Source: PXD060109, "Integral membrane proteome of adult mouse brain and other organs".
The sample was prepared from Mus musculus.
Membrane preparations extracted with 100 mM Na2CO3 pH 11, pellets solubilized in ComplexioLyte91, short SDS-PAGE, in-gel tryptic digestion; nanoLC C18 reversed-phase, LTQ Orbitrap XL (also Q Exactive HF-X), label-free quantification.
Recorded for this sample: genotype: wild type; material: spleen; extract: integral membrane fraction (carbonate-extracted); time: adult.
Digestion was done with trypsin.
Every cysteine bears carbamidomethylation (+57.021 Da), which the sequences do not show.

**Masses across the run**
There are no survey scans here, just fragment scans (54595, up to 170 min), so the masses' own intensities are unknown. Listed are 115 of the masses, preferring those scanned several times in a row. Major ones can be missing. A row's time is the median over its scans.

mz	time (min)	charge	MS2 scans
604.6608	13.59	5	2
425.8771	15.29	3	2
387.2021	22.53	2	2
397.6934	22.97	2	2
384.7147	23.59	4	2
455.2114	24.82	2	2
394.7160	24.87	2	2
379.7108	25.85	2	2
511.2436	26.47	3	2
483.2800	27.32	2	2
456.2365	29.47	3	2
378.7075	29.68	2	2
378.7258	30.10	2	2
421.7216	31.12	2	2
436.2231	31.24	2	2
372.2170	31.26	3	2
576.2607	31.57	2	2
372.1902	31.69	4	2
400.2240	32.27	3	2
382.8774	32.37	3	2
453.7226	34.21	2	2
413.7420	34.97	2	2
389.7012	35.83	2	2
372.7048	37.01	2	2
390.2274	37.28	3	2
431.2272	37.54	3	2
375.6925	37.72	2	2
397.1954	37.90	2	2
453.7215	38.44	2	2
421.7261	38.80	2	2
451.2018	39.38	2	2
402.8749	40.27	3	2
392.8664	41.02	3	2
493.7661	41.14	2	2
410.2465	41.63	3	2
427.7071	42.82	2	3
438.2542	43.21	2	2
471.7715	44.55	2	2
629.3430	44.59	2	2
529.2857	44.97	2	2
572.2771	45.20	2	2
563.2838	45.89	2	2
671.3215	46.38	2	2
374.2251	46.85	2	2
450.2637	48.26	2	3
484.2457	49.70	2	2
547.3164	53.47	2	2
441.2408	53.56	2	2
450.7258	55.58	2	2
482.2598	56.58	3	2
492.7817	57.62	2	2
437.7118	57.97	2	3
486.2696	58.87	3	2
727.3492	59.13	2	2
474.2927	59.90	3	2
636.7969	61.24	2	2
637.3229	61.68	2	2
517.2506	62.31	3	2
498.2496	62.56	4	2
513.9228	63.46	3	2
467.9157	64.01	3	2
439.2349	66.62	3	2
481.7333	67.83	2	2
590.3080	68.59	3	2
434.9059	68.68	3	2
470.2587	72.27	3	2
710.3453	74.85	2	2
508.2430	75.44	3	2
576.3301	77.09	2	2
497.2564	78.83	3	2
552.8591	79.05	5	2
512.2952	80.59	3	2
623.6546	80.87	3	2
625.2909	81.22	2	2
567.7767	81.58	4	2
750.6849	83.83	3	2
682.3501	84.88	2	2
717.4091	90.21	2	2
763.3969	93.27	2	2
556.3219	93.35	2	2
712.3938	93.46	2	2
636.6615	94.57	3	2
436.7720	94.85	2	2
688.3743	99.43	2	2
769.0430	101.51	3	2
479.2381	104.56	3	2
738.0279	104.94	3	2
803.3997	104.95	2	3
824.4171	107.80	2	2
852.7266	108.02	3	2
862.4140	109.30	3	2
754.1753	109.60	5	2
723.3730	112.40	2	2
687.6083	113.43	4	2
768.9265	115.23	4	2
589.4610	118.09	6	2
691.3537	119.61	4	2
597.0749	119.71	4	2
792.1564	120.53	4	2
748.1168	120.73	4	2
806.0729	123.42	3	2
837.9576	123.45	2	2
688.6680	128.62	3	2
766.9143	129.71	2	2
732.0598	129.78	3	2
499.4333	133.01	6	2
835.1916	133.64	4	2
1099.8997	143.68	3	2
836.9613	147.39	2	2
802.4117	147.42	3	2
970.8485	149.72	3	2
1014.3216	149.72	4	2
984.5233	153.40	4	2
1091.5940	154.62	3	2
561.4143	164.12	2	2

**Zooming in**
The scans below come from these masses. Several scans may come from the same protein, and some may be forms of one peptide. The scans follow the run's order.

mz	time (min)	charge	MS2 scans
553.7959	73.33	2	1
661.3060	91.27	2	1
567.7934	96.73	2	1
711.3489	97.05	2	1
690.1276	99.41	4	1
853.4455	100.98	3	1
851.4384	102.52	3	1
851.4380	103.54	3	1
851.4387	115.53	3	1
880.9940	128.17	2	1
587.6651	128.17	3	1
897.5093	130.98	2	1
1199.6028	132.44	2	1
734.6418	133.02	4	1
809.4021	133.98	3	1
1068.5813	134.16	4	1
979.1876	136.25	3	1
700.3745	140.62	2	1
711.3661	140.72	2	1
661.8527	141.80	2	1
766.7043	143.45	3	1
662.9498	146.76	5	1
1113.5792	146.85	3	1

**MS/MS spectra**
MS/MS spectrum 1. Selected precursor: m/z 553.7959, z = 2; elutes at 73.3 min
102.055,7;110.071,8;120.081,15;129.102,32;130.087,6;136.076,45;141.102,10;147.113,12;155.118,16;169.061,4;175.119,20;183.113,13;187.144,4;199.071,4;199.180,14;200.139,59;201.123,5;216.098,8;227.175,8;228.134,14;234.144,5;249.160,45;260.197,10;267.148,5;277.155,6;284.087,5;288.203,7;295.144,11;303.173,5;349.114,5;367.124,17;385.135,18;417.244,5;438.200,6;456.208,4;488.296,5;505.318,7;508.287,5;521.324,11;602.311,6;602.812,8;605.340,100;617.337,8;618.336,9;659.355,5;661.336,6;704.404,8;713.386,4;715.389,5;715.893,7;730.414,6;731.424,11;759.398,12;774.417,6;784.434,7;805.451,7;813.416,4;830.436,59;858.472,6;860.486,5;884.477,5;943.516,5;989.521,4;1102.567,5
Likeliest peptide: YIANT(+27.99)VELR, probability 85%; else another sequence or form, probability 15%
Protein: Dolichyl-diphosphooligosaccharide--protein glycosyltransferase subunit 2 (Rpn2, Q9DBG6)
Marked peaks: 102.055 = Imm-E | 136.076 = Imm-Y | 175.119 = y1 | 249.160 = a2 | 277.155 = b2 | 288.203 = y2 | 417.244 = y3 | 759.398 = y6 | 813.416 = y7-NH3 | 830.436 = y7 | 943.516 = y8

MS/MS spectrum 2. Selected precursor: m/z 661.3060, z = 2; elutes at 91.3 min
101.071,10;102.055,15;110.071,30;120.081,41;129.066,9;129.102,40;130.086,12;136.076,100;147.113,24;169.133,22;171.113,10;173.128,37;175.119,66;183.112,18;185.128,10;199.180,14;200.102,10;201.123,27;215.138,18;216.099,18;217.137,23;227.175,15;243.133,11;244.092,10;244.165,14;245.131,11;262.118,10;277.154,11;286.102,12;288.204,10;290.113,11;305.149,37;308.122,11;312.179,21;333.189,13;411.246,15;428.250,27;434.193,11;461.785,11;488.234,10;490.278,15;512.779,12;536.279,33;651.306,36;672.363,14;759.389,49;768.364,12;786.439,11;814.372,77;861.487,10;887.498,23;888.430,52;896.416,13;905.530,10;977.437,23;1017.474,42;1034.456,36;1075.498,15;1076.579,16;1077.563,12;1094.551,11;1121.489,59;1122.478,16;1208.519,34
Likeliest peptide: LSSGYYDFS(+27.99)VR, probability 85%; else another sequence or form, probability 15%
Protein: Dolichyl-diphosphooligosaccharide--protein glycosyltransferase subunit 2 (Rpn2, Q9DBG6)
Marked peaks: 120.081 = Imm-F | 136.076 = Imm-Y | 173.128 = a2 | 175.119 = y1 | 183.112 = b2-H2O | 201.123 = b2 | 290.113 = int(SGY-H2O) | 308.122 = int(SGY) | 536.279 = y4 | 651.306 = y5 | 814.372 = y6 | 977.437 = y7 | 1034.456 = y8 | 1121.489 = y9 | 1208.519 = y10

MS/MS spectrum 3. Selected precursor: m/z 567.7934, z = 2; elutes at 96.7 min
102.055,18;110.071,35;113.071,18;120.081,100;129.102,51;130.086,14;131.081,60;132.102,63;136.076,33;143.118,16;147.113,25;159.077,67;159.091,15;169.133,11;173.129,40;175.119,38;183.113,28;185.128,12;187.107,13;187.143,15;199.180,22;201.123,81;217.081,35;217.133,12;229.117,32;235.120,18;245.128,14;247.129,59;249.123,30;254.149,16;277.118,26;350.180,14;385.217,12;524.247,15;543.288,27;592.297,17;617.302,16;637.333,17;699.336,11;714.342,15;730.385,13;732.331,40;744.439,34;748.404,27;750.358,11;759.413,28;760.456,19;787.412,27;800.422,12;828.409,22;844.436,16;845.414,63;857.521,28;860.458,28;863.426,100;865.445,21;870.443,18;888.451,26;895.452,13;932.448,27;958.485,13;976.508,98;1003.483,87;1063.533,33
Likeliest peptide: ASLDRPFTDL, probability 99%
Protein: Dolichyl-diphosphooligosaccharide--protein glycosyltransferase subunit 2 (Rpn2, Q9DBG6)
Marked peaks: 120.081 = Imm-F | 131.081 = a2 | 132.102 = y1 | 159.077 = b2 | 173.129 = int(SL-CO) | 183.113 = int(SL-H2O) | 201.123 = int(SL) | 217.081 = int(TD) | 217.133 = int(PF-CO) | 229.117 = y2-H2O | 245.128 = int(PF) | 247.129 = y2 | 249.123 = int(FT) | 254.149 = b3-H2O | 385.217 = int(LDR) | 543.288 = b5 | 592.297 = y5 | 730.385 = y6-H2O | 748.404 = y6 | 759.413 = a7 | 787.412 = b7 | 845.414 = y7-H2O | 860.458 = a8 | 863.426 = y7 | 870.443 = b8-H2O | 888.451 = b8 | 976.508 = y8 | 1003.483 = b9 | 1063.533 = y9

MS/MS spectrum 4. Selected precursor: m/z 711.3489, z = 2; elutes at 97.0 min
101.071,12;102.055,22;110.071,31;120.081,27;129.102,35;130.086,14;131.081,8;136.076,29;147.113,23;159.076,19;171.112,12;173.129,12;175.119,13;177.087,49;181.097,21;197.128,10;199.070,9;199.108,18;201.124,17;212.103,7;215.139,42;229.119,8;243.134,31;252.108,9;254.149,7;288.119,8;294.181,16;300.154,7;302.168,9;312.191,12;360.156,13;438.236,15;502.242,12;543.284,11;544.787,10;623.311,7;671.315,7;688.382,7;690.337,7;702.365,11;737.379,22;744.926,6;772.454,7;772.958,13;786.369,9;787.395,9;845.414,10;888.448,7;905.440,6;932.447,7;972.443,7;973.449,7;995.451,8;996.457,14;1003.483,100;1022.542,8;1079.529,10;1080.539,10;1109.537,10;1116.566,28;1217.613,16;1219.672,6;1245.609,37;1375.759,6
Against scan 3, the neutral mass is about 287.11 Da heavier. The peaks in common include scan 3's b2, b5, b7, b8 and b9.
Likeliest peptide: ASLDRPFTDLESA, probability 99%
Protein: Dolichyl-diphosphooligosaccharide--protein glycosyltransferase subunit 2 (Rpn2, Q9DBG6)
Marked peaks: 102.055 = Imm-E | 120.081 = Imm-F | 131.081 = a2 | 159.076 = b2 | 177.087 = y2 | 254.149 = b3-H2O | 288.119 = y3-H2O | 502.242 = b9^2 | 543.284 = b5 | 623.311 = b11^2 | 787.395 = b7 | 888.448 = b8 | 1003.483 = b9 | 1116.566 = b10 | 1217.613 = a11 | 1245.609 = b11

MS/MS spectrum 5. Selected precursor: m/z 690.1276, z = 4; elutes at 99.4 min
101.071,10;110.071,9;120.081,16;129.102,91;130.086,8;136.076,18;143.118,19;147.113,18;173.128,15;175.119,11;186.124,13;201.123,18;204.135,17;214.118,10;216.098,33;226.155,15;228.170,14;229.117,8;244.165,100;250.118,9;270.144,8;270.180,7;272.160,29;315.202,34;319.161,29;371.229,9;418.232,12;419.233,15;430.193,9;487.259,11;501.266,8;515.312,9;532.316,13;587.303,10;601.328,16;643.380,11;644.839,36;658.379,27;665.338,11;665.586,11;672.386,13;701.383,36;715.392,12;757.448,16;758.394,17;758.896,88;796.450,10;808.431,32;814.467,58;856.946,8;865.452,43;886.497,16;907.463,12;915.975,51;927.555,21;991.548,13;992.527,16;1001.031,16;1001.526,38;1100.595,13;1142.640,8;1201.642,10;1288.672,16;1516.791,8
Likeliest peptide: VKISTEVGITNVDLSTVDKDQSIAPK, probability 99%
Protein: Dolichyl-diphosphooligosaccharide--protein glycosyltransferase subunit 2 (Rpn2, Q9DBG6)
Marked peaks: 101.071 = Imm-Q | 129.102 = y1-H2O | 130.086 = y1-NH3 | 147.113 = y1 | 173.128 = int(IS-CO) | 186.124 = int(NV-CO) | 201.123 = int(IS) | 214.118 = int(NV) | 216.098 = int(TN) | 226.155 = y2-H2O | 228.170 = b2 | 229.117 = int(EV) | 244.165 = y2 | 270.180 = int(VGI) | 272.160 = int(GIT) | 315.202 = y3 | 371.229 = int(VGIT) | 430.193 = int(TNVD) | 501.266 = y9^2 | 601.328 = y11^2 | 643.380 = y6 | 644.839 = y12^2 | 658.379 = b6 | 701.383 = y13^2 | 757.448 = b7 | 758.896 = y14^2 | 796.450 = b8-H2O | 808.431 = y15^2 | 814.467 = b8 | 856.946 = y16-NH3^2 | 865.452 = y16^2 | 886.497 = y8 | 907.463 = y17-NH3^2 | 915.975 = y17^2 | 927.555 = b9 | 991.548 = b19-H2O^2 | 1001.031 = y19^2 | 1001.526 = y9 | 1100.595 = y10 | 1142.640 = b11 | 1201.642 = y11 | 1288.672 = y12 | 1516.791 = y14

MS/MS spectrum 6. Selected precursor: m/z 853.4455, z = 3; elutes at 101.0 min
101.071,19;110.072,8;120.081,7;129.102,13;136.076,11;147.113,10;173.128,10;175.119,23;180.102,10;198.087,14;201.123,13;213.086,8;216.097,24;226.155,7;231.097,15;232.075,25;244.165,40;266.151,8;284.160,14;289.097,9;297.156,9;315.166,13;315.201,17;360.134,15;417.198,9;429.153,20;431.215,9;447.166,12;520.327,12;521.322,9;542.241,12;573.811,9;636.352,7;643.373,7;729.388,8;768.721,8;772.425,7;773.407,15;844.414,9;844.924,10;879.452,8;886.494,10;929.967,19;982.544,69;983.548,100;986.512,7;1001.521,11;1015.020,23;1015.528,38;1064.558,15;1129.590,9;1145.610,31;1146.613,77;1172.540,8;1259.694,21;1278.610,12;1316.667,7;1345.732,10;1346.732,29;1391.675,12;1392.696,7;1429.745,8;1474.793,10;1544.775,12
Relative to scan 5, the neutral mass is about 199.17 Da lighter. Shared peaks include that scan's y1, y2, y3, y6, y8 and y9.
Likeliest peptide: ISTEVGITNVDLS(+27.99)TVDKDQSIAPK, probability 55%; else ISTEVGITNVDLST(+27.99)VDKDQSIAPK, probability 35%
The fragments leave the site open.
Protein: Dolichyl-diphosphooligosaccharide--protein glycosyltransferase subunit 2 (Rpn2, Q9DBG6)
Marked peaks (top candidate): 101.071 = Imm-Q | 129.102 = y1-H2O | 147.113 = y1 | 173.128 = a2 | 201.123 = b2 | 226.155 = y2-H2O | 244.165 = y2 | 284.160 = b3-H2O | 297.156 = int(TNV-H2O) | 315.166 = int(TNV) | 315.201 = y3 | 417.198 = int(STEV) | 431.215 = b4 | 643.373 = y6 | 879.452 = y16^2 | 886.494 = y8 | 929.967 = y17^2 | 986.512 = y18^2 | 1001.521 = y9 | 1015.020 = y19^2 | 1015.528 = y19^2 iso1 | 1064.558 = y20^2 | 1316.667 = y12 | 1429.745 = y13 | 1544.775 = y14

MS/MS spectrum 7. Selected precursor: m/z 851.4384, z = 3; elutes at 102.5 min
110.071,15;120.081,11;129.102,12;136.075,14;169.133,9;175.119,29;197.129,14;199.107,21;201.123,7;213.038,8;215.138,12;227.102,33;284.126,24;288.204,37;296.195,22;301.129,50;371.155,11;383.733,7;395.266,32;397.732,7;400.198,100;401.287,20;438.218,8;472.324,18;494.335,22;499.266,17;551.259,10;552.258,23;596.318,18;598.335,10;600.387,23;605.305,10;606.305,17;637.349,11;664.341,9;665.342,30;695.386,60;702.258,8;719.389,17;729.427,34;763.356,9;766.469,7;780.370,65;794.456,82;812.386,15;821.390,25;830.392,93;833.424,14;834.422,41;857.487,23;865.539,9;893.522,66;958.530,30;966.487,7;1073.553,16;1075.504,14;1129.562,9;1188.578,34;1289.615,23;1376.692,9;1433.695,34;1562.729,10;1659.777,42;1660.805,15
Likeliest peptide: YHVPVVVVPEGSTS(+27.99)DTQEQAILR, probability 85%; else another sequence or form, probability 15%
Protein: Dolichyl-diphosphooligosaccharide--protein glycosyltransferase subunit 2 (Rpn2, Q9DBG6)
Marked peaks: 110.071 = Imm-H | 136.075 = Imm-Y | 169.133 = int(VP-CO) | 175.119 = y1 | 197.129 = int(VP) | 199.107 = int(PE-CO) | 227.102 = int(PE) | 284.126 = int(PEG) | 288.204 = y2 | 296.195 = int(VPV) | 301.129 = b2 | 371.155 = int(PEGS) | 395.266 = int(VPVV) | 397.732 = b7^2 | 400.198 = b3 | 401.287 = y3 | 472.324 = y4 | 494.335 = int(PVVVV) | 596.318 = b5 | 600.387 = y5 | 695.386 = b6 | 729.427 = y6 | 794.456 = b7 | 821.390 = y15-H2O^2 | 830.392 = y15^2 | 857.487 = y7 | 893.522 = b8 | 958.530 = y8 | 1073.553 = y9 | 1188.578 = y10 | 1289.615 = y11 | 1433.695 = y13 | 1562.729 = y14 | 1659.777 = y15

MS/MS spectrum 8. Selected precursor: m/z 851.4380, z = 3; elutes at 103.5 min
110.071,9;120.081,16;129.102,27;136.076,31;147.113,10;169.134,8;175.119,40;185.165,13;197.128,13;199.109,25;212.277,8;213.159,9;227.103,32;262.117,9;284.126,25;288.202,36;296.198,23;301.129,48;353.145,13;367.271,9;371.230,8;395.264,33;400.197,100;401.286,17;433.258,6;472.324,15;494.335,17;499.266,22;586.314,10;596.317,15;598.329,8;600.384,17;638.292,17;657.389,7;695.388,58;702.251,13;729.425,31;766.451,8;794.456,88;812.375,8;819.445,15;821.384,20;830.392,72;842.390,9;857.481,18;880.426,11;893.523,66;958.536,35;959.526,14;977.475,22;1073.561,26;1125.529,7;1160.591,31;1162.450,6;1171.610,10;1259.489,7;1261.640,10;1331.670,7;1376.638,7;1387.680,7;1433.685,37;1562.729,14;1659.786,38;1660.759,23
The same precursor as scan 7. A modification may sit on another residue here, which would move the fragments between the two sites. Recurring here: scan 7's y6, y7, y8, y9, y13, y14, y15 and y15^2.
Likeliest peptide: YHVPVVVVPEGS(+27.99)TSDTQEQAILR, probability 80%; else another sequence or form, probability 20%
Protein: Dolichyl-diphosphooligosaccharide--protein glycosyltransferase subunit 2 (Rpn2, Q9DBG6), if the peptide is right
Marked peaks: 110.071 = Imm-H | 136.076 = Imm-Y | 169.134 = int(VP-CO) | 175.119 = y1 | 197.128 = int(VP) | 199.109 = int(PE-CO) | 227.103 = int(PE) | 284.126 = int(PEG) | 288.202 = y2 | 296.198 = int(VPV) | 301.129 = b2 | 395.264 = int(VPVV) | 400.197 = b3 | 401.286 = y3 | 433.258 = int(HVPV) | 472.324 = y4 | 494.335 = int(PVVVV) | 596.317 = b5 | 600.384 = y5 | 695.388 = b6 | 729.425 = y6 | 794.456 = b7 | 821.384 = y15-H2O^2 | 830.392 = y15^2 | 857.481 = y7 | 893.523 = b8 | 958.536 = y8 | 1073.561 = y9 | 1160.591 = y10 | 1261.640 = y11 | 1433.685 = y13 | 1562.729 = y14 | 1659.786 = y15

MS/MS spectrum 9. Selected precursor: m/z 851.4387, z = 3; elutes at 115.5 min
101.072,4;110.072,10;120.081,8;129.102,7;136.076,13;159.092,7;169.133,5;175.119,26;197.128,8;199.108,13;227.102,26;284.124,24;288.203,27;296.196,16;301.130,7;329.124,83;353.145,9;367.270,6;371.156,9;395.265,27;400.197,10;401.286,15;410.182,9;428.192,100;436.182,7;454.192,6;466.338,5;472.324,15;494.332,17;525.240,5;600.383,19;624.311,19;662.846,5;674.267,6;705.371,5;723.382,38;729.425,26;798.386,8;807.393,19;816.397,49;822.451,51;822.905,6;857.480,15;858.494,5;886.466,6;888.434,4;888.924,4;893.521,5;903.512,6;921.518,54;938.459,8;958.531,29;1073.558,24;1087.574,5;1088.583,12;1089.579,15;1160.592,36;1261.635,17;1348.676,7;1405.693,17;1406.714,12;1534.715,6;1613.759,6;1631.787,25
The same precursor as scan 7, but 13 min later. A modification may sit on another residue here, which would move the fragments between the two sites. The peaks in common include scan 7's y2, y3, y4, y5, y6, y7, y8 and y9.
Likeliest peptide: (+27.99)-YHVPVVVVPEGSTSDTQEQAILR, probability 90%
Protein: Dolichyl-diphosphooligosaccharide--protein glycosyltransferase subunit 2 (Rpn2, Q9DBG6)
Marked peaks: 101.072 = Imm-Q | 110.072 = Imm-H | 136.076 = Imm-Y | 169.133 = int(VP-CO) | 175.119 = y1 | 197.128 = int(VP) | 199.108 = int(PE-CO) | 227.102 = int(PE) | 284.124 = int(PEG) | 288.203 = y2 | 296.196 = int(VPV) | 301.130 = a2 | 329.124 = b2 | 371.156 = int(PEGS) | 395.265 = int(VPVV) | 400.197 = a3 | 401.286 = y3 | 410.182 = b3-H2O | 428.192 = b3 | 472.324 = y4 | 494.332 = int(PVVVV) | 525.240 = b4 | 600.383 = y5 | 624.311 = b5 | 705.371 = b6-H2O | 723.382 = b6 | 729.425 = y6 | 807.393 = y15-H2O^2 | 816.397 = y15^2 | 822.451 = b7 | 857.480 = y7 | 893.521 = a8 | 903.512 = b8-H2O | 921.518 = b8 | 958.531 = y8 | 1073.558 = y9 | 1160.592 = y10 | 1261.635 = y11 | 1348.676 = y12 | 1405.693 = y13 | 1631.787 = y15

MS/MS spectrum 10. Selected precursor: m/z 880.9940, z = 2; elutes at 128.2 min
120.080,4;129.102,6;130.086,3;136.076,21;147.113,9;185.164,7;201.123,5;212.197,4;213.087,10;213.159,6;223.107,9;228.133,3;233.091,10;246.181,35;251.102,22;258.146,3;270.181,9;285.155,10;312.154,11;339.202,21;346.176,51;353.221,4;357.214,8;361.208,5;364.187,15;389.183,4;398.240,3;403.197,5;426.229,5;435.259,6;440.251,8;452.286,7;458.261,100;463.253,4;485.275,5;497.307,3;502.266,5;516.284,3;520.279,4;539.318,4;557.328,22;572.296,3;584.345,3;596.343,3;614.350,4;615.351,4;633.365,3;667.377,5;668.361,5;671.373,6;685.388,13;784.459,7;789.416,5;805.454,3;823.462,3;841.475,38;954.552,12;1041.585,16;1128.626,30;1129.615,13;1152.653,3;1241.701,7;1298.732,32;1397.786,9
Likeliest peptide: YSIVGLSSLGVQVPDVK, probability 99%
Protein: Dolichyl-diphosphooligosaccharide--protein glycosyltransferase subunit 2 (Rpn2, Q9DBG6)
Marked peaks: 129.102 = y1-H2O | 130.086 = y1-NH3 | 136.076 = Imm-Y | 147.113 = y1 | 185.164 = int(IV-CO) | 201.123 = int(SI) | 213.087 = int(PD) | 213.159 = int(IV) | 223.107 = a2 | 228.133 = int(VQ) | 233.091 = b2-H2O | 246.181 = y2 | 251.102 = b2 | 258.146 = int(GLS) | 270.181 = int(IVG) | 285.155 = int(GVQ) | 312.154 = int(VPD) | 346.176 = b3-H2O | 357.214 = int(SIVG) | 361.208 = y3 | 364.187 = b3 | 398.240 = int(LGVQ) | 435.259 = a4 | 440.251 = y4-H2O | 458.261 = y4 | 463.253 = b4 | 502.266 = b5-H2O | 520.279 = b5 | 539.318 = y5-H2O | 557.328 = y5 | 615.351 = b6-H2O | 633.365 = b6 | 667.377 = y6-H2O | 668.361 = y6-NH3 | 685.388 = y6 | 784.459 = y7 | 789.416 = b8-H2O | 823.462 = y8-H2O | 841.475 = y8 | 954.552 = y9 | 1041.585 = y10 | 1128.626 = y11 | 1241.701 = y12 | 1298.732 = y13 | 1397.786 = y14

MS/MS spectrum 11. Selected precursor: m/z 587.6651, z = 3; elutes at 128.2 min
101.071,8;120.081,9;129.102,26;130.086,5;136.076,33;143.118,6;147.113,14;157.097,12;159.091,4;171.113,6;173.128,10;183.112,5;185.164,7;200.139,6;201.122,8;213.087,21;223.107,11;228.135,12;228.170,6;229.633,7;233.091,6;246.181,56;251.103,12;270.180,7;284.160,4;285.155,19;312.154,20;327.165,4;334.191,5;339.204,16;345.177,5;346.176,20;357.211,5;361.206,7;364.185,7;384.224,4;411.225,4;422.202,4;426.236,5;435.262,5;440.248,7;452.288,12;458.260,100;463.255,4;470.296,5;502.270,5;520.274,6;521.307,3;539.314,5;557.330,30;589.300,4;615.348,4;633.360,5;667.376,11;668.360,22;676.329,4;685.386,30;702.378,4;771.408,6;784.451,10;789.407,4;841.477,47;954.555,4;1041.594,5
The same neutral mass as scan 10, in a different charge state and at about the same time. Recurring here: scan 10's y3, y4, y5, y6, y7, y8, y9 and y10.
Likeliest peptide: YSIVGLSSLGVQVPDVK, probability 99%
Protein: Dolichyl-diphosphooligosaccharide--protein glycosyltransferase subunit 2 (Rpn2, Q9DBG6)
Marked peaks: 101.071 = Imm-Q | 129.102 = y1-H2O | 130.086 = y1-NH3 | 136.076 = Imm-Y | 143.118 = int(GL-CO) | 147.113 = y1 | 157.097 = int(VG) | 171.113 = int(GL) | 173.128 = int(SI-CO) | 183.112 = int(SI-H2O) | 200.139 = int(VQ-CO) | 201.122 = int(SI) | 213.087 = int(PD) | 223.107 = a2 | 228.135 = int(VQ) | 228.170 = y2-H2O | 229.633 = y4^2 | 233.091 = b2-H2O | 246.181 = y2 | 251.103 = b2 | 270.180 = int(IVG) | 285.155 = int(GVQ) | 312.154 = int(VPD) | 334.191 = y6-H2O^2 | 345.177 = int(GLSS) | 346.176 = b3-H2O | 357.211 = int(SIVG) | 361.206 = y3 | 364.185 = b3 | 384.224 = y7-NH3^2 | 411.225 = int(VPDV) | 435.262 = a4 | 440.248 = y4-H2O | 458.260 = y4 | 463.255 = b4 | 502.270 = b5-H2O | 520.274 = b5 | 521.307 = y10^2 | 539.314 = y5-H2O | 557.330 = y5 | 615.348 = b6-H2O | 633.360 = b6 | 667.376 = y6-H2O | 668.360 = y6-NH3 | 685.386 = y6 | 702.378 = b7-H2O | 784.451 = y7 | 789.407 = b8-H2O | 841.477 = y8 | 954.555 = y9 | 1041.594 = y10

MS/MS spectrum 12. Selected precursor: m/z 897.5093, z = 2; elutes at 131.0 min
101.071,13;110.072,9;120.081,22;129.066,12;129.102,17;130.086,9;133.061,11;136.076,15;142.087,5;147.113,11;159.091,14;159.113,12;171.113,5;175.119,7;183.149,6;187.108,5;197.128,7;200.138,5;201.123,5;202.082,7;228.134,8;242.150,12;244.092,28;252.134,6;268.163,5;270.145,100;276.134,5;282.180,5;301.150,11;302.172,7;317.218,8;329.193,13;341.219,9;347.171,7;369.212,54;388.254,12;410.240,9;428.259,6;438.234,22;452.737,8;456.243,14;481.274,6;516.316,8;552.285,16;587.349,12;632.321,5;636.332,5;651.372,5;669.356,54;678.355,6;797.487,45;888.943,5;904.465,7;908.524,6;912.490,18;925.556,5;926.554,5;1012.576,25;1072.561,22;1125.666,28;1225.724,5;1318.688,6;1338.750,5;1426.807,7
Likeliest peptide: (+27.99)-LQVSNVLSQPLAQAAVK, probability 90%
Protein: Dolichyl-diphosphooligosaccharide--protein glycosyltransferase subunit 2 (Rpn2, Q9DBG6)
Marked peaks: 101.071 = Imm-Q | 129.102 = y1-H2O | 130.086 = y1-NH3 | 142.087 = b1 | 147.113 = y1 | 159.113 = int(VS-CO) | 171.113 = int(AV) | 187.108 = int(VS) | 200.138 = int(QV-CO) | 201.123 = int(LS) | 202.082 = int(SN) | 228.134 = int(QV) | 242.150 = a2 | 252.134 = b2-H2O | 270.145 = b2 | 282.180 = int(PLA) | 301.150 = int(VSN) | 317.218 = y3 | 341.219 = a3 | 369.212 = b3 | 388.254 = y4 | 410.240 = int(QPLA) | 438.234 = b4-H2O | 456.243 = b4 | 481.274 = int(PLAQA) | 516.316 = y5 | 552.285 = b5-H2O | 587.349 = y6 | 669.356 = b6 | 797.487 = y8 | 908.524 = y9-NH3 | 925.556 = y9 | 926.554 = y9 iso1 | 1012.576 = y10 | 1125.666 = y11 | 1338.750 = y13

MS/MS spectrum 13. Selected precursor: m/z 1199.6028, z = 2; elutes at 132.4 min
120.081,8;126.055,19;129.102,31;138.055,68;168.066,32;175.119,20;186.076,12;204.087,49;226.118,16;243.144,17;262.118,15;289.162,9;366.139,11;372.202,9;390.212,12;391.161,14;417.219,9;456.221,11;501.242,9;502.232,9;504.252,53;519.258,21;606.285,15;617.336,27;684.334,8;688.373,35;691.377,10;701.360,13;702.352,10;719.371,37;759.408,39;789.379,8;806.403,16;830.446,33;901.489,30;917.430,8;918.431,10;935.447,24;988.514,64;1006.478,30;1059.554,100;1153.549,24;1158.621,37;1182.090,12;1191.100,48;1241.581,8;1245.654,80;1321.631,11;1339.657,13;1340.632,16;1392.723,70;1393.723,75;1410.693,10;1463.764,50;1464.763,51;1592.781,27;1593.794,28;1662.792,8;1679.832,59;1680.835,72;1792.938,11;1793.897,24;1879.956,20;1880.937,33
Likeliest peptide: KNFESLSEAFSVASAAAALSQNR, probability 99%
Protein: Dolichyl-diphosphooligosaccharide--protein glycosyltransferase subunit 2 (Rpn2, Q9DBG6)
Marked peaks: 120.081 = Imm-F | 175.119 = y1 | 226.118 = b2-NH3 | 243.144 = b2 | 262.118 = int(NF) | 289.162 = y2 | 372.202 = b3-H2O | 390.212 = b3 | 391.161 = int(NFE) | 417.219 = y3 | 501.242 = b4-H2O | 502.232 = b4-NH3 | 504.252 = y4 | 519.258 = b4 | 606.285 = b5 | 617.336 = y5 | 688.373 = y6 | 691.377 = a6 | 701.360 = b6-H2O | 702.352 = b6-NH3 | 719.371 = b6 | 759.408 = y7 | 789.379 = b7-NH3 | 806.403 = b7 | 830.446 = y8 | 901.489 = y9 | 917.430 = b8-H2O | 935.447 = b8 | 988.514 = y10 | 1006.478 = b9 | 1059.554 = y11 | 1153.549 = b10 | 1158.621 = y12 | 1191.100 = precursor-NH3^2 | 1245.654 = y13 | 1321.631 = b12-H2O | 1339.657 = b12 | 1392.723 = y14 | 1393.723 = y14 iso1 | 1410.693 = b13 | 1463.764 = y15 | 1464.763 = y15 iso1 | 1662.792 = y17-NH3 | 1679.832 = y17 | 1680.835 = y17 iso1 | 1792.938 = y18 | 1879.956 = y19

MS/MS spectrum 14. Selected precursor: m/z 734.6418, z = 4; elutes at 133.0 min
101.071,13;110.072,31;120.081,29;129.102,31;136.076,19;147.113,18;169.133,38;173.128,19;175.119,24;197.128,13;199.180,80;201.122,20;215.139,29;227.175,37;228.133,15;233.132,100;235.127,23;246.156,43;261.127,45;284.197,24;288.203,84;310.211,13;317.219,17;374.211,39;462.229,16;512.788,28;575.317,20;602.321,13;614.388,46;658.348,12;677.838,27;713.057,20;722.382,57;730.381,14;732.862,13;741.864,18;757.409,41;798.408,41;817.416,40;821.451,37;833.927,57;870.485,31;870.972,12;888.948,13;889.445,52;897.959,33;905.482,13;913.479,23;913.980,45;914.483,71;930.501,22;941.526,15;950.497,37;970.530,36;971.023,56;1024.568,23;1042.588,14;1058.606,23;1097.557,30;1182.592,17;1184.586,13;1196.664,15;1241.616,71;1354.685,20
Likeliest peptide: LGKEETVLATVQALQTAS(+27.99)HLSQQADLR, probability 80%; else LGKEETVLATVQALQT(+27.99)ASHLSQQADLR, probability 5%; else another sequence or form, probability 15%
The fragments leave the site open.
Protein: Dolichyl-diphosphooligosaccharide--protein glycosyltransferase subunit 2 (Rpn2, Q9DBG6)
Marked peaks (top candidate): 101.071 = Imm-Q | 110.072 = Imm-H | 175.119 = y1 | 284.197 = int(VLA) | 288.203 = y2 | 512.788 = b10-H2O^2 | 602.321 = y5 | 658.348 = b6 | 677.838 = y12^2 | 730.381 = y6 | 732.862 = y13-H2O^2 | 741.864 = y13^2 | 757.409 = b7 | 798.408 = y14^2 | 817.416 = y7 | 821.451 = b23^3 | 833.927 = y15^2 | 870.485 = b8 | 888.948 = y16-H2O^2 | 889.445 = y16-NH3^2 | 897.959 = y16^2 | 913.479 = y8-NH3 | 930.501 = y8 | 941.526 = b9 | 1024.568 = b10-H2O | 1042.588 = b10 | 1182.592 = y10 | 1354.685 = y12

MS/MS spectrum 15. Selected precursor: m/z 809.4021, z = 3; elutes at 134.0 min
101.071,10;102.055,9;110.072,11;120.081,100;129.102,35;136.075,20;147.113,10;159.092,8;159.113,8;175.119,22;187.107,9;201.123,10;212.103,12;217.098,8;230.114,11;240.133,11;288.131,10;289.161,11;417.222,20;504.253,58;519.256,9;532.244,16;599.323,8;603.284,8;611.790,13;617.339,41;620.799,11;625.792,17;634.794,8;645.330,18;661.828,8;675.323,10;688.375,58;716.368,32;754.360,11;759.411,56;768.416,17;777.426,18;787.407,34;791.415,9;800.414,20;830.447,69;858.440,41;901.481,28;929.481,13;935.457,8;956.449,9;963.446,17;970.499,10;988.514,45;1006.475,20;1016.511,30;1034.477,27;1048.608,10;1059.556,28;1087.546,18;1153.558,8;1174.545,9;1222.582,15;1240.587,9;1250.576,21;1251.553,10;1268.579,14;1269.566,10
Likeliest peptide: KNFESLSEAFS(+27.99)VASAAAALSQNR, probability 35%; else KNFESLS(+27.99)EAFSVASAAAALSQNR, probability 25%; else KNFES(+27.99)LSEAFSVASAAAALSQNR, probability 25%; else another sequence or form, probability 15%
The fragments leave the site open.
Protein: Dolichyl-diphosphooligosaccharide--protein glycosyltransferase subunit 2 (Rpn2, Q9DBG6)
Marked peaks (top candidate): 101.071 = Imm-Q | 102.055 = Imm-E | 120.081 = Imm-F | 175.119 = y1 | 201.123 = int(SL) | 212.103 = int(ASA-H2O) | 230.114 = int(ASA) | 289.161 = y2 | 417.222 = y3 | 504.253 = y4 | 519.256 = b4 | 599.323 = y5-H2O | 617.339 = y5 | 625.792 = b11-H2O^2 | 634.794 = b11^2 | 675.323 = b12-H2O^2 | 688.375 = y6 | 754.360 = b14-H2O^2 | 759.411 = y7 | 830.447 = y8 | 901.481 = y9 | 935.457 = b8 | 970.499 = y10-H2O | 988.514 = y10 | 1006.475 = b9 | 1059.556 = y11 | 1153.558 = b10 | 1240.587 = a11 | 1250.576 = b11-H2O | 1251.553 = b11-NH3 | 1268.579 = b11

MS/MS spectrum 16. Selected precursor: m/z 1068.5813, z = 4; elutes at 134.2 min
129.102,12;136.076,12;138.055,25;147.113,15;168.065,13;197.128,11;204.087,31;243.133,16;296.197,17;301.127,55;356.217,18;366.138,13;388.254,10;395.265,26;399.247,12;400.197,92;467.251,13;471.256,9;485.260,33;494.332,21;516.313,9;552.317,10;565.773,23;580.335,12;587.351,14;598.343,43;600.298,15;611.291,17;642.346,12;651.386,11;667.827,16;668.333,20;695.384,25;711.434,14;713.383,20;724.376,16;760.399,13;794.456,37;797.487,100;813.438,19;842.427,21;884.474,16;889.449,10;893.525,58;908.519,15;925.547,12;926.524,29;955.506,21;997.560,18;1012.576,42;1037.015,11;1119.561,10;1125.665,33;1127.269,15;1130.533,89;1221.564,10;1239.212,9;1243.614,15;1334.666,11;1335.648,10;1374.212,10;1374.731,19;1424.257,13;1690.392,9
Relative to scan 7, this peptide measures about 1719.00 Da heavier. The peaks in common include that scan's b2, b3, b6, b7 and b8.
Likeliest peptide: YHVPVVVVPEGSTSDTQEQAILRLQVSNVLSQPLAQAAVK, probability 90%
Protein: Dolichyl-diphosphooligosaccharide--protein glycosyltransferase subunit 2 (Rpn2, Q9DBG6)
Marked peaks: 129.102 = y1-H2O | 136.076 = Imm-Y | 147.113 = y1 | 296.197 = int(VPV) | 301.127 = b2 | 388.254 = y4 | 395.265 = int(VPVV) | 399.247 = y8^2 | 400.197 = b3 | 494.332 = int(PVVVV) | 516.313 = y5 | 552.317 = int(PLAQAA) | 587.351 = y6 | 695.384 = b6 | 794.456 = b7 | 797.487 = y8 | 889.449 = b17-H2O^2 | 893.525 = b8 | 908.519 = y9-NH3 | 925.547 = y9 | 1012.576 = y10 | 1125.665 = y11 | 1374.212 = b25^2

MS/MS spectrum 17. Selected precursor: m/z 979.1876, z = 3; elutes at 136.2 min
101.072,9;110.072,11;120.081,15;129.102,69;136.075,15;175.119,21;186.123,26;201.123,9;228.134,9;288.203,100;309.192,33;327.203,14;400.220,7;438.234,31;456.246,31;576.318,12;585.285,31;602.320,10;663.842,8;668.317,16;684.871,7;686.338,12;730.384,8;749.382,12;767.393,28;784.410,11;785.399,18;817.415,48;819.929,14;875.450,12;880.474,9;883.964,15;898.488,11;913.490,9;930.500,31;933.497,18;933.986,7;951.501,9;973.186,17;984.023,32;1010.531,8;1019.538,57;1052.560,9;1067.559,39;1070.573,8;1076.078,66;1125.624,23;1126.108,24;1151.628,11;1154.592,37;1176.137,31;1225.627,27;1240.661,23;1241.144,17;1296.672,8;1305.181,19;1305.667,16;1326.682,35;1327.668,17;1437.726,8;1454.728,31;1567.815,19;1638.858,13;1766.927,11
Likeliest peptide: (+27.99)-LGKEETVLATVQALQTASHLSQQADLR, probability 70%; else LGK(+27.99)EETVLATVQALQTASHLSQQADLR, probability 20%
The fragments leave the site open.
Protein: Dolichyl-diphosphooligosaccharide--protein glycosyltransferase subunit 2 (Rpn2, Q9DBG6)
Marked peaks (top candidate): 101.072 = Imm-Q | 110.072 = Imm-H | 175.119 = y1 | 186.123 = int(GK) | 201.123 = int(TV) | 228.134 = int(VQ) | 288.203 = y2 | 309.192 = b3-H2O | 327.203 = b3 | 400.220 = int(ATVQ) | 438.234 = b4-H2O | 456.246 = b4 | 576.318 = b11-H2O^2 | 585.285 = b5 | 602.320 = y5 | 663.842 = y12^2 | 684.871 = b13^2 | 686.338 = b6 | 730.384 = y6 | 767.393 = b7-H2O | 784.410 = y14^2 | 785.399 = b7 | 817.415 = y7 | 819.929 = y15^2 | 875.450 = y16-NH3^2 | 880.474 = b8-H2O | 883.964 = y16^2 | 898.488 = b8 | 930.500 = y8 | 933.497 = y17^2 | 973.186 = precursor-H2O^3 | 984.023 = y18^2 | 1010.531 = y19-H2O^2 | 1019.538 = y19^2 | 1052.560 = b10-H2O | 1067.559 = y9 | 1070.573 = b10 | 1076.078 = y20^2 | 1125.624 = y21^2 | 1151.628 = b11-H2O | 1154.592 = y10 | 1176.137 = y22^2 | 1225.627 = y11 | 1240.661 = y23^2 | 1296.672 = y24-NH3^2 | 1305.181 = y24^2 | 1326.682 = y12 | 1454.728 = y13 | 1567.815 = y14 | 1638.858 = y15 | 1766.927 = y16

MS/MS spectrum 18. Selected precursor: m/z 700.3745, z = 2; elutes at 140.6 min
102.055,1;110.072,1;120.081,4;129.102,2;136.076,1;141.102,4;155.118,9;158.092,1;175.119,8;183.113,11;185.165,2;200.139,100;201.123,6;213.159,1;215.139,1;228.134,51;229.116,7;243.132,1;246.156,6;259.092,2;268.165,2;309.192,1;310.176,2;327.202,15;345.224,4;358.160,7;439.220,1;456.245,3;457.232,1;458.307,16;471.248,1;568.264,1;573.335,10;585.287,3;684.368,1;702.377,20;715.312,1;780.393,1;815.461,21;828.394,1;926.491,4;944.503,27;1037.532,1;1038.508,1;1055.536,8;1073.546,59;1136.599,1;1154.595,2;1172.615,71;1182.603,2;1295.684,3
Likeliest peptide: NIVEEIEDLVAR, probability 99%
Protein: Dolichyl-diphosphooligosaccharide--protein glycosyltransferase subunit 2 (Rpn2, Q9DBG6)
Marked peaks: 102.055 = Imm-E | 158.092 = y1-NH3 | 175.119 = y1 | 185.165 = int(IV-CO) | 200.139 = a2 | 201.123 = int(VE-CO) | 213.159 = int(IV) | 215.139 = int(EI-CO) | 228.134 = b2 | 229.116 = int(VE) | 243.132 = int(EI) | 246.156 = y2 | 259.092 = int(EE) | 309.192 = b3-H2O | 310.176 = b3-NH3 | 327.202 = b3 | 345.224 = y3 | 358.160 = int(VEE) | 439.220 = b4-NH3 | 456.245 = b4 | 457.232 = int(EDLV) | 458.307 = y4 | 471.248 = int(IVEE) | 568.264 = b5-NH3 | 573.335 = y5 | 585.287 = b5 | 684.368 = y6-H2O | 702.377 = y6 | 815.461 = y7 | 926.491 = y8-H2O | 944.503 = y8 | 1073.546 = y9 | 1154.595 = b10 | 1172.615 = y10

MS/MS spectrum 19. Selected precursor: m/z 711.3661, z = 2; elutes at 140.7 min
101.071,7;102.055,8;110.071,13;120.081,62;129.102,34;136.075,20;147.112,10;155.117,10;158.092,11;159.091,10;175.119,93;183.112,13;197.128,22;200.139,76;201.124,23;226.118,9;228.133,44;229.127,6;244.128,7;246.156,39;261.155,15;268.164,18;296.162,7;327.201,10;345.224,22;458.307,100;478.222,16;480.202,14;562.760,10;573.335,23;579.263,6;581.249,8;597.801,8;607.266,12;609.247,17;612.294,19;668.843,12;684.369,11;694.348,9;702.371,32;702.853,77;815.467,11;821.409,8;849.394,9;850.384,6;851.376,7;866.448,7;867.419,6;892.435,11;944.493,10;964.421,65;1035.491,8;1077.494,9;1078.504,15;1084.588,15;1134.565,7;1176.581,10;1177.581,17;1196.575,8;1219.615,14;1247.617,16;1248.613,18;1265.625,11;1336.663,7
Compared with scan 18, the neutral mass is about 21.98 Da heavier. The peaks in common include that scan's y1, y2, y3, y4, y5, y6, y7 and y8. Shifted by that mass: scan 18's b4 to 478.222, b5 to 607.266, b10 to 1176.581.
Likeliest peptide: NIVEEIEDLVAR plus a sodium ion in place of a proton (+21.982 Da), site not determined, probability 90%
Protein: Dolichyl-diphosphooligosaccharide--protein glycosyltransferase subunit 2 (Rpn2, Q9DBG6)
Marked peaks: 102.055 = Imm-E | 158.092 = y1-NH3 | 175.119 = y1 | 200.139 = a2 | 228.133 = b2 | 229.127 = y2-NH3 | 246.156 = y2 | 327.201 = b3 | 345.224 = y3 | 458.307 = y4 | 478.222 = b4 | 573.335 = y5 | 597.801 = y10^2 | 607.266 = b5 | 684.369 = y6-H2O | 702.371 = y6 | 702.853 = precursor-NH3^2 | 815.467 = y7 | 849.394 = b7 | 944.493 = y8 | 964.421 = b8 | 1077.494 = b9 | 1078.504 = y9-NH3 | 1176.581 = b10 | 1177.581 = y10-NH3 | 1219.615 = a11 | 1247.617 = b11 | 1248.613 = b11 iso1

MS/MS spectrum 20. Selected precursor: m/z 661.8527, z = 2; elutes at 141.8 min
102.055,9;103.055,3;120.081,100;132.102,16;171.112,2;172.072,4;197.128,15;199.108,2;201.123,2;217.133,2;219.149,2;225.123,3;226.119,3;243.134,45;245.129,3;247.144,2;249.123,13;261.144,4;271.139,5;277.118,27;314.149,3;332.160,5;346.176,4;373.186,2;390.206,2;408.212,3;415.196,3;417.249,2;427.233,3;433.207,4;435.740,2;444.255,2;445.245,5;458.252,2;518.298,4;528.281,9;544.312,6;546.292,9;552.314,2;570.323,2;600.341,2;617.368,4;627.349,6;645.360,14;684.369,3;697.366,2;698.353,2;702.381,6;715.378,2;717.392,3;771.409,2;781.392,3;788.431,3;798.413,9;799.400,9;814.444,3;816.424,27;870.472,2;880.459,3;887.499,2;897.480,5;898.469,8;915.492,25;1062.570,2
Likeliest peptide: TPFSLVGNVFEL, probability 99%
Protein: Dolichyl-diphosphooligosaccharide--protein glycosyltransferase subunit 2 (Rpn2, Q9DBG6)
Marked peaks: 102.055 = Imm-E | 120.081 = Imm-F | 132.102 = y1 | 171.112 = a2 | 172.072 = int(GN) | 199.108 = b2 | 201.123 = int(SL) | 217.133 = int(PF-CO) | 219.149 = int(VF-CO) | 243.134 = y2-H2O | 245.129 = int(PF) | 247.144 = int(VF) | 249.123 = int(FE-CO) | 261.144 = y2 | 271.139 = int(VGN) | 277.118 = int(FE) | 314.149 = int(PFS-H2O) | 332.160 = int(PFS) | 346.176 = b3 | 390.206 = y3-H2O | 408.212 = y3 | 415.196 = b4-H2O | 433.207 = b4 | 445.245 = int(PFSL) | 518.298 = a5 | 528.281 = b5-H2O | 544.312 = int(PFSLV) | 546.292 = b5 | 617.368 = a6 | 627.349 = b6-H2O | 645.360 = b6 | 684.369 = b7-H2O | 702.381 = b7 | 788.431 = a8 | 798.413 = b8-H2O | 799.400 = b8-NH3 | 816.424 = b8 | 887.499 = a9 | 897.480 = b9-H2O | 898.469 = b9-NH3 | 915.492 = b9 | 1062.570 = b10

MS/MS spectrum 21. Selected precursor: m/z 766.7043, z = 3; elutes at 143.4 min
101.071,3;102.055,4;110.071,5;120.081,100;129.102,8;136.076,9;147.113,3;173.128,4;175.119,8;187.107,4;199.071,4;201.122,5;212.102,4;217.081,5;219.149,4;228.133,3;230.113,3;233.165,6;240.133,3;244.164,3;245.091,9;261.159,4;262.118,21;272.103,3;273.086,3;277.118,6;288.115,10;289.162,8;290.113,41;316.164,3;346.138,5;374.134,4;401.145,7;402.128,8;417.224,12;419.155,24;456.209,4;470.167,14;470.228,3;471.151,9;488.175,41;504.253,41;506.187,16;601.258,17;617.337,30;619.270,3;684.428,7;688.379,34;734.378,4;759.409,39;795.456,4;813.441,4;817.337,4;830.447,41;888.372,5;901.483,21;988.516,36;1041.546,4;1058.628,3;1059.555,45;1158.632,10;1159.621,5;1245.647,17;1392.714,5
Relative to scan 13, this peptide measures about 100.10 Da lighter. Shared peaks include that scan's y7, y8, y9, y10, y11, y12, y13 and y14. Shifted by that mass: scan 13's b3 to 290.113 (b2 here), b4 to 419.155 (b3 here), b5 to 506.187 (b4 here), b6 to 619.270 (b5 here).
Likeliest peptide: (+27.99)-NFESLSEAFSVASAAAALSQNR, probability 85%; else another sequence or form, probability 15%
Protein: Dolichyl-diphosphooligosaccharide--protein glycosyltransferase subunit 2 (Rpn2, Q9DBG6)
Marked peaks: 101.071 = Imm-Q | 102.055 = Imm-E | 120.081 = Imm-F | 173.128 = int(SL-CO) | 175.119 = y1 | 187.107 = int(SV) | 199.071 = int(ES-H2O) | 201.122 = int(SL) | 212.102 = int(ASA-H2O) | 217.081 = int(ES) | 230.113 = int(ASA) | 262.118 = a2 | 272.103 = b2-H2O | 273.086 = b2-NH3 | 277.118 = int(FE) | 289.162 = y2 | 290.113 = b2 | 401.145 = b3-H2O | 402.128 = b3-NH3 | 417.224 = y3 | 419.155 = b3 | 488.175 = b4-H2O | 504.253 = y4 | 506.187 = b4 | 601.258 = b5-H2O | 617.337 = y5 | 619.270 = b5 | 688.379 = y6 | 759.409 = y7 | 817.337 = b7-H2O | 830.447 = y8 | 888.372 = b8-H2O | 901.483 = y9 | 988.516 = y10 | 1041.546 = y11-H2O | 1059.555 = y11 | 1158.632 = y12 | 1245.647 = y13 | 1392.714 = y14

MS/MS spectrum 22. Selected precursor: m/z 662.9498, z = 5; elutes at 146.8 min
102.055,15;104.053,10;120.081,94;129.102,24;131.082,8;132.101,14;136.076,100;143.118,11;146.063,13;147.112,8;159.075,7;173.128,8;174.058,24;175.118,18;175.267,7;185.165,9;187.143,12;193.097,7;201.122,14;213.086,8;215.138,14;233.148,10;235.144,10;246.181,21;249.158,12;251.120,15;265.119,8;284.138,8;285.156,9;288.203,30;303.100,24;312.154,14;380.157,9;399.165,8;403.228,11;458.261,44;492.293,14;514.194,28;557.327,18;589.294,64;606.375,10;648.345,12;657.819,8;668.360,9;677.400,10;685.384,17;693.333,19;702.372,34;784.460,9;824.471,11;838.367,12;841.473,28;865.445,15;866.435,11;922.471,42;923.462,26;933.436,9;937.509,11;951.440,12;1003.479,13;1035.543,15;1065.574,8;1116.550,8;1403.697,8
Against scan 11, this peptide measures about 1549.74 Da heavier. Shared peaks include that scan's y1, y2, y4, y5, y6, y7 and y8.
Likeliest peptide: ASLDRPFTDLESAFYSIVGLSSLGVQVPDVK, probability 90%
Protein: Dolichyl-diphosphooligosaccharide--protein glycosyltransferase subunit 2 (Rpn2, Q9DBG6)
Marked peaks: 102.055 = Imm-E | 120.081 = Imm-F | 129.102 = y1-H2O | 131.082 = a2 | 136.076 = Imm-Y | 147.112 = y1 | 159.075 = b2 | 246.181 = y2 | 285.156 = int(GVQ) | 312.154 = b6-NH3^2 | 458.261 = y4 | 557.327 = y5 | 657.819 = b12-H2O^2 | 668.360 = y6-NH3 | 685.384 = y6 | 693.333 = b13-H2O^2 | 784.460 = y7 | 841.473 = y8 | 1003.479 = b9 | 1116.550 = b10

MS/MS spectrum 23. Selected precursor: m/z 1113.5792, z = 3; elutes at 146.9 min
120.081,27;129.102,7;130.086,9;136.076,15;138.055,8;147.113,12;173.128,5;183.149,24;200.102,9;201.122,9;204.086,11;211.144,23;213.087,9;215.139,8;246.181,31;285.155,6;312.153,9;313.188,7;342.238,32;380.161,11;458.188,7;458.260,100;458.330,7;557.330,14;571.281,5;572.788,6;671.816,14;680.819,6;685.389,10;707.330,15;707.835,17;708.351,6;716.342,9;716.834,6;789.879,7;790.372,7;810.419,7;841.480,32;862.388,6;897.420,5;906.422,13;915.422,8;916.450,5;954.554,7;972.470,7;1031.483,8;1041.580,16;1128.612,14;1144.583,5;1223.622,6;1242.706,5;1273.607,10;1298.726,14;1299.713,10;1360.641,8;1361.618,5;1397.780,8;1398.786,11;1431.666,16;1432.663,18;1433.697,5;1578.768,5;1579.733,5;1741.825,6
Likeliest peptide: (+27.99)-ASLDRPFTDLESAFYSIVGLSSLGVQVPDVK, probability 45%; else AS(+27.99)LDRPFTDLESAFYSIVGLSSLGVQVPDVK, probability 30%; else another sequence or form, probability 25%
The fragments leave the site open.
Protein: Dolichyl-diphosphooligosaccharide--protein glycosyltransferase subunit 2 (Rpn2, Q9DBG6), if the peptide is right
Marked peaks (top candidate): 120.081 = Imm-F | 129.102 = y1-H2O | 130.086 = y1-NH3 | 136.076 = Imm-Y | 147.113 = y1 | 173.128 = int(SL-CO) | 201.122 = int(SL) | 213.087 = int(PD) | 246.181 = y2 | 285.155 = int(GVQ) | 312.153 = int(VPD) | 458.260 = y4 | 557.330 = y5 | 571.281 = b5 | 572.788 = b10^2 | 671.816 = b12-H2O^2 | 680.819 = b12^2 | 685.389 = y6 | 707.330 = b13-H2O^2 | 707.835 = b13-NH3^2 | 716.342 = b13^2 | 789.879 = b14^2 | 841.480 = y8 | 862.388 = b15-H2O^2 | 906.422 = b16-NH3^2 | 916.450 = b8 | 954.554 = y9 | 1031.483 = b9 | 1041.580 = y10 | 1128.612 = y11 | 1144.583 = b10 | 1273.607 = b11 | 1298.726 = y13 | 1360.641 = b12 | 1397.780 = y14 | 1398.786 = y14 iso1 | 1431.666 = b13 | 1432.663 = b13 iso1 | 1578.768 = b14 | 1741.825 = b15

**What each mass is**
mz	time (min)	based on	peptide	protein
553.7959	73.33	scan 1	YIANT(+27.99)VELR	Rpn2
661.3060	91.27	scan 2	LSSGYYDFS(+27.99)VR	Rpn2
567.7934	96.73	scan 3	ASLDRPFTDL	Rpn2
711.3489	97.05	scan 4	ASLDRPFTDLESA	Rpn2
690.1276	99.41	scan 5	VKISTEVGITNVDLSTVDKDQSIAPK	Rpn2
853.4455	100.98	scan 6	ISTEVGITNVDLS(+27.99)TVDKDQSIAPK (site uncertain)	Rpn2
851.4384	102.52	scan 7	YHVPVVVVPEGSTS(+27.99)DTQEQAILR	Rpn2
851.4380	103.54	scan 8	YHVPVVVVPEGS(+27.99)TSDTQEQAILR (uncertain)	Rpn2, if the peptide is right
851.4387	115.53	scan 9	(+27.99)-YHVPVVVVPEGSTSDTQEQAILR	Rpn2
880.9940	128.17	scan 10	YSIVGLSSLGVQVPDVK	Rpn2
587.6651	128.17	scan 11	YSIVGLSSLGVQVPDVK	Rpn2
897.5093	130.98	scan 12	(+27.99)-LQVSNVLSQPLAQAAVK	Rpn2
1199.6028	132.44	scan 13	KNFESLSEAFSVASAAAALSQNR	Rpn2
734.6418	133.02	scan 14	LGKEETVLATVQALQTAS(+27.99)HLSQQADLR (site uncertain)	Rpn2
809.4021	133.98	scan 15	KNFESLSEAFS(+27.99)VASAAAALSQNR (site uncertain)	Rpn2
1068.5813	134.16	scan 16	YHVPVVVVPEGSTSDTQEQAILRLQVSNVLSQPLAQAAVK	Rpn2
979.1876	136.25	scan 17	(+27.99)-LGKEETVLATVQALQTASHLSQQADLR (site uncertain)	Rpn2
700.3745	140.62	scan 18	NIVEEIEDLVAR	Rpn2
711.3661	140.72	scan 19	NIVEEIEDLVAR and a sodium ion in place of a proton (+21.982 Da), position not fixed by the fragments	Rpn2
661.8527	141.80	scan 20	TPFSLVGNVFEL	Rpn2
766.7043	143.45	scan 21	(+27.99)-NFESLSEAFSVASAAAALSQNR	Rpn2
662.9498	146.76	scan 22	ASLDRPFTDLESAFYSIVGLSSLGVQVPDVK	Rpn2
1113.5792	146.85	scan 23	(+27.99)-ASLDRPFTDLESAFYSIVGLSSLGVQVPDVK (only a guess)	Rpn2, if the peptide is right

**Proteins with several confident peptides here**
- Scans 1, 2, 3, 4, 5, 6, 7, 9, 10, 11, 12, 13, 14, 15, 16, 17, 18, 19, 20, 21 and 22: 16 peptides of Dolichyl-diphosphooligosaccharide--protein glycosyltransferase subunit 2 (Rpn2, Q9DBG6). These scans cover residues 39-69, 152-190, 244-306, 323-334, 341-351 and 358-392 of its 631 residues. Scans 8 and 23 may belong here too.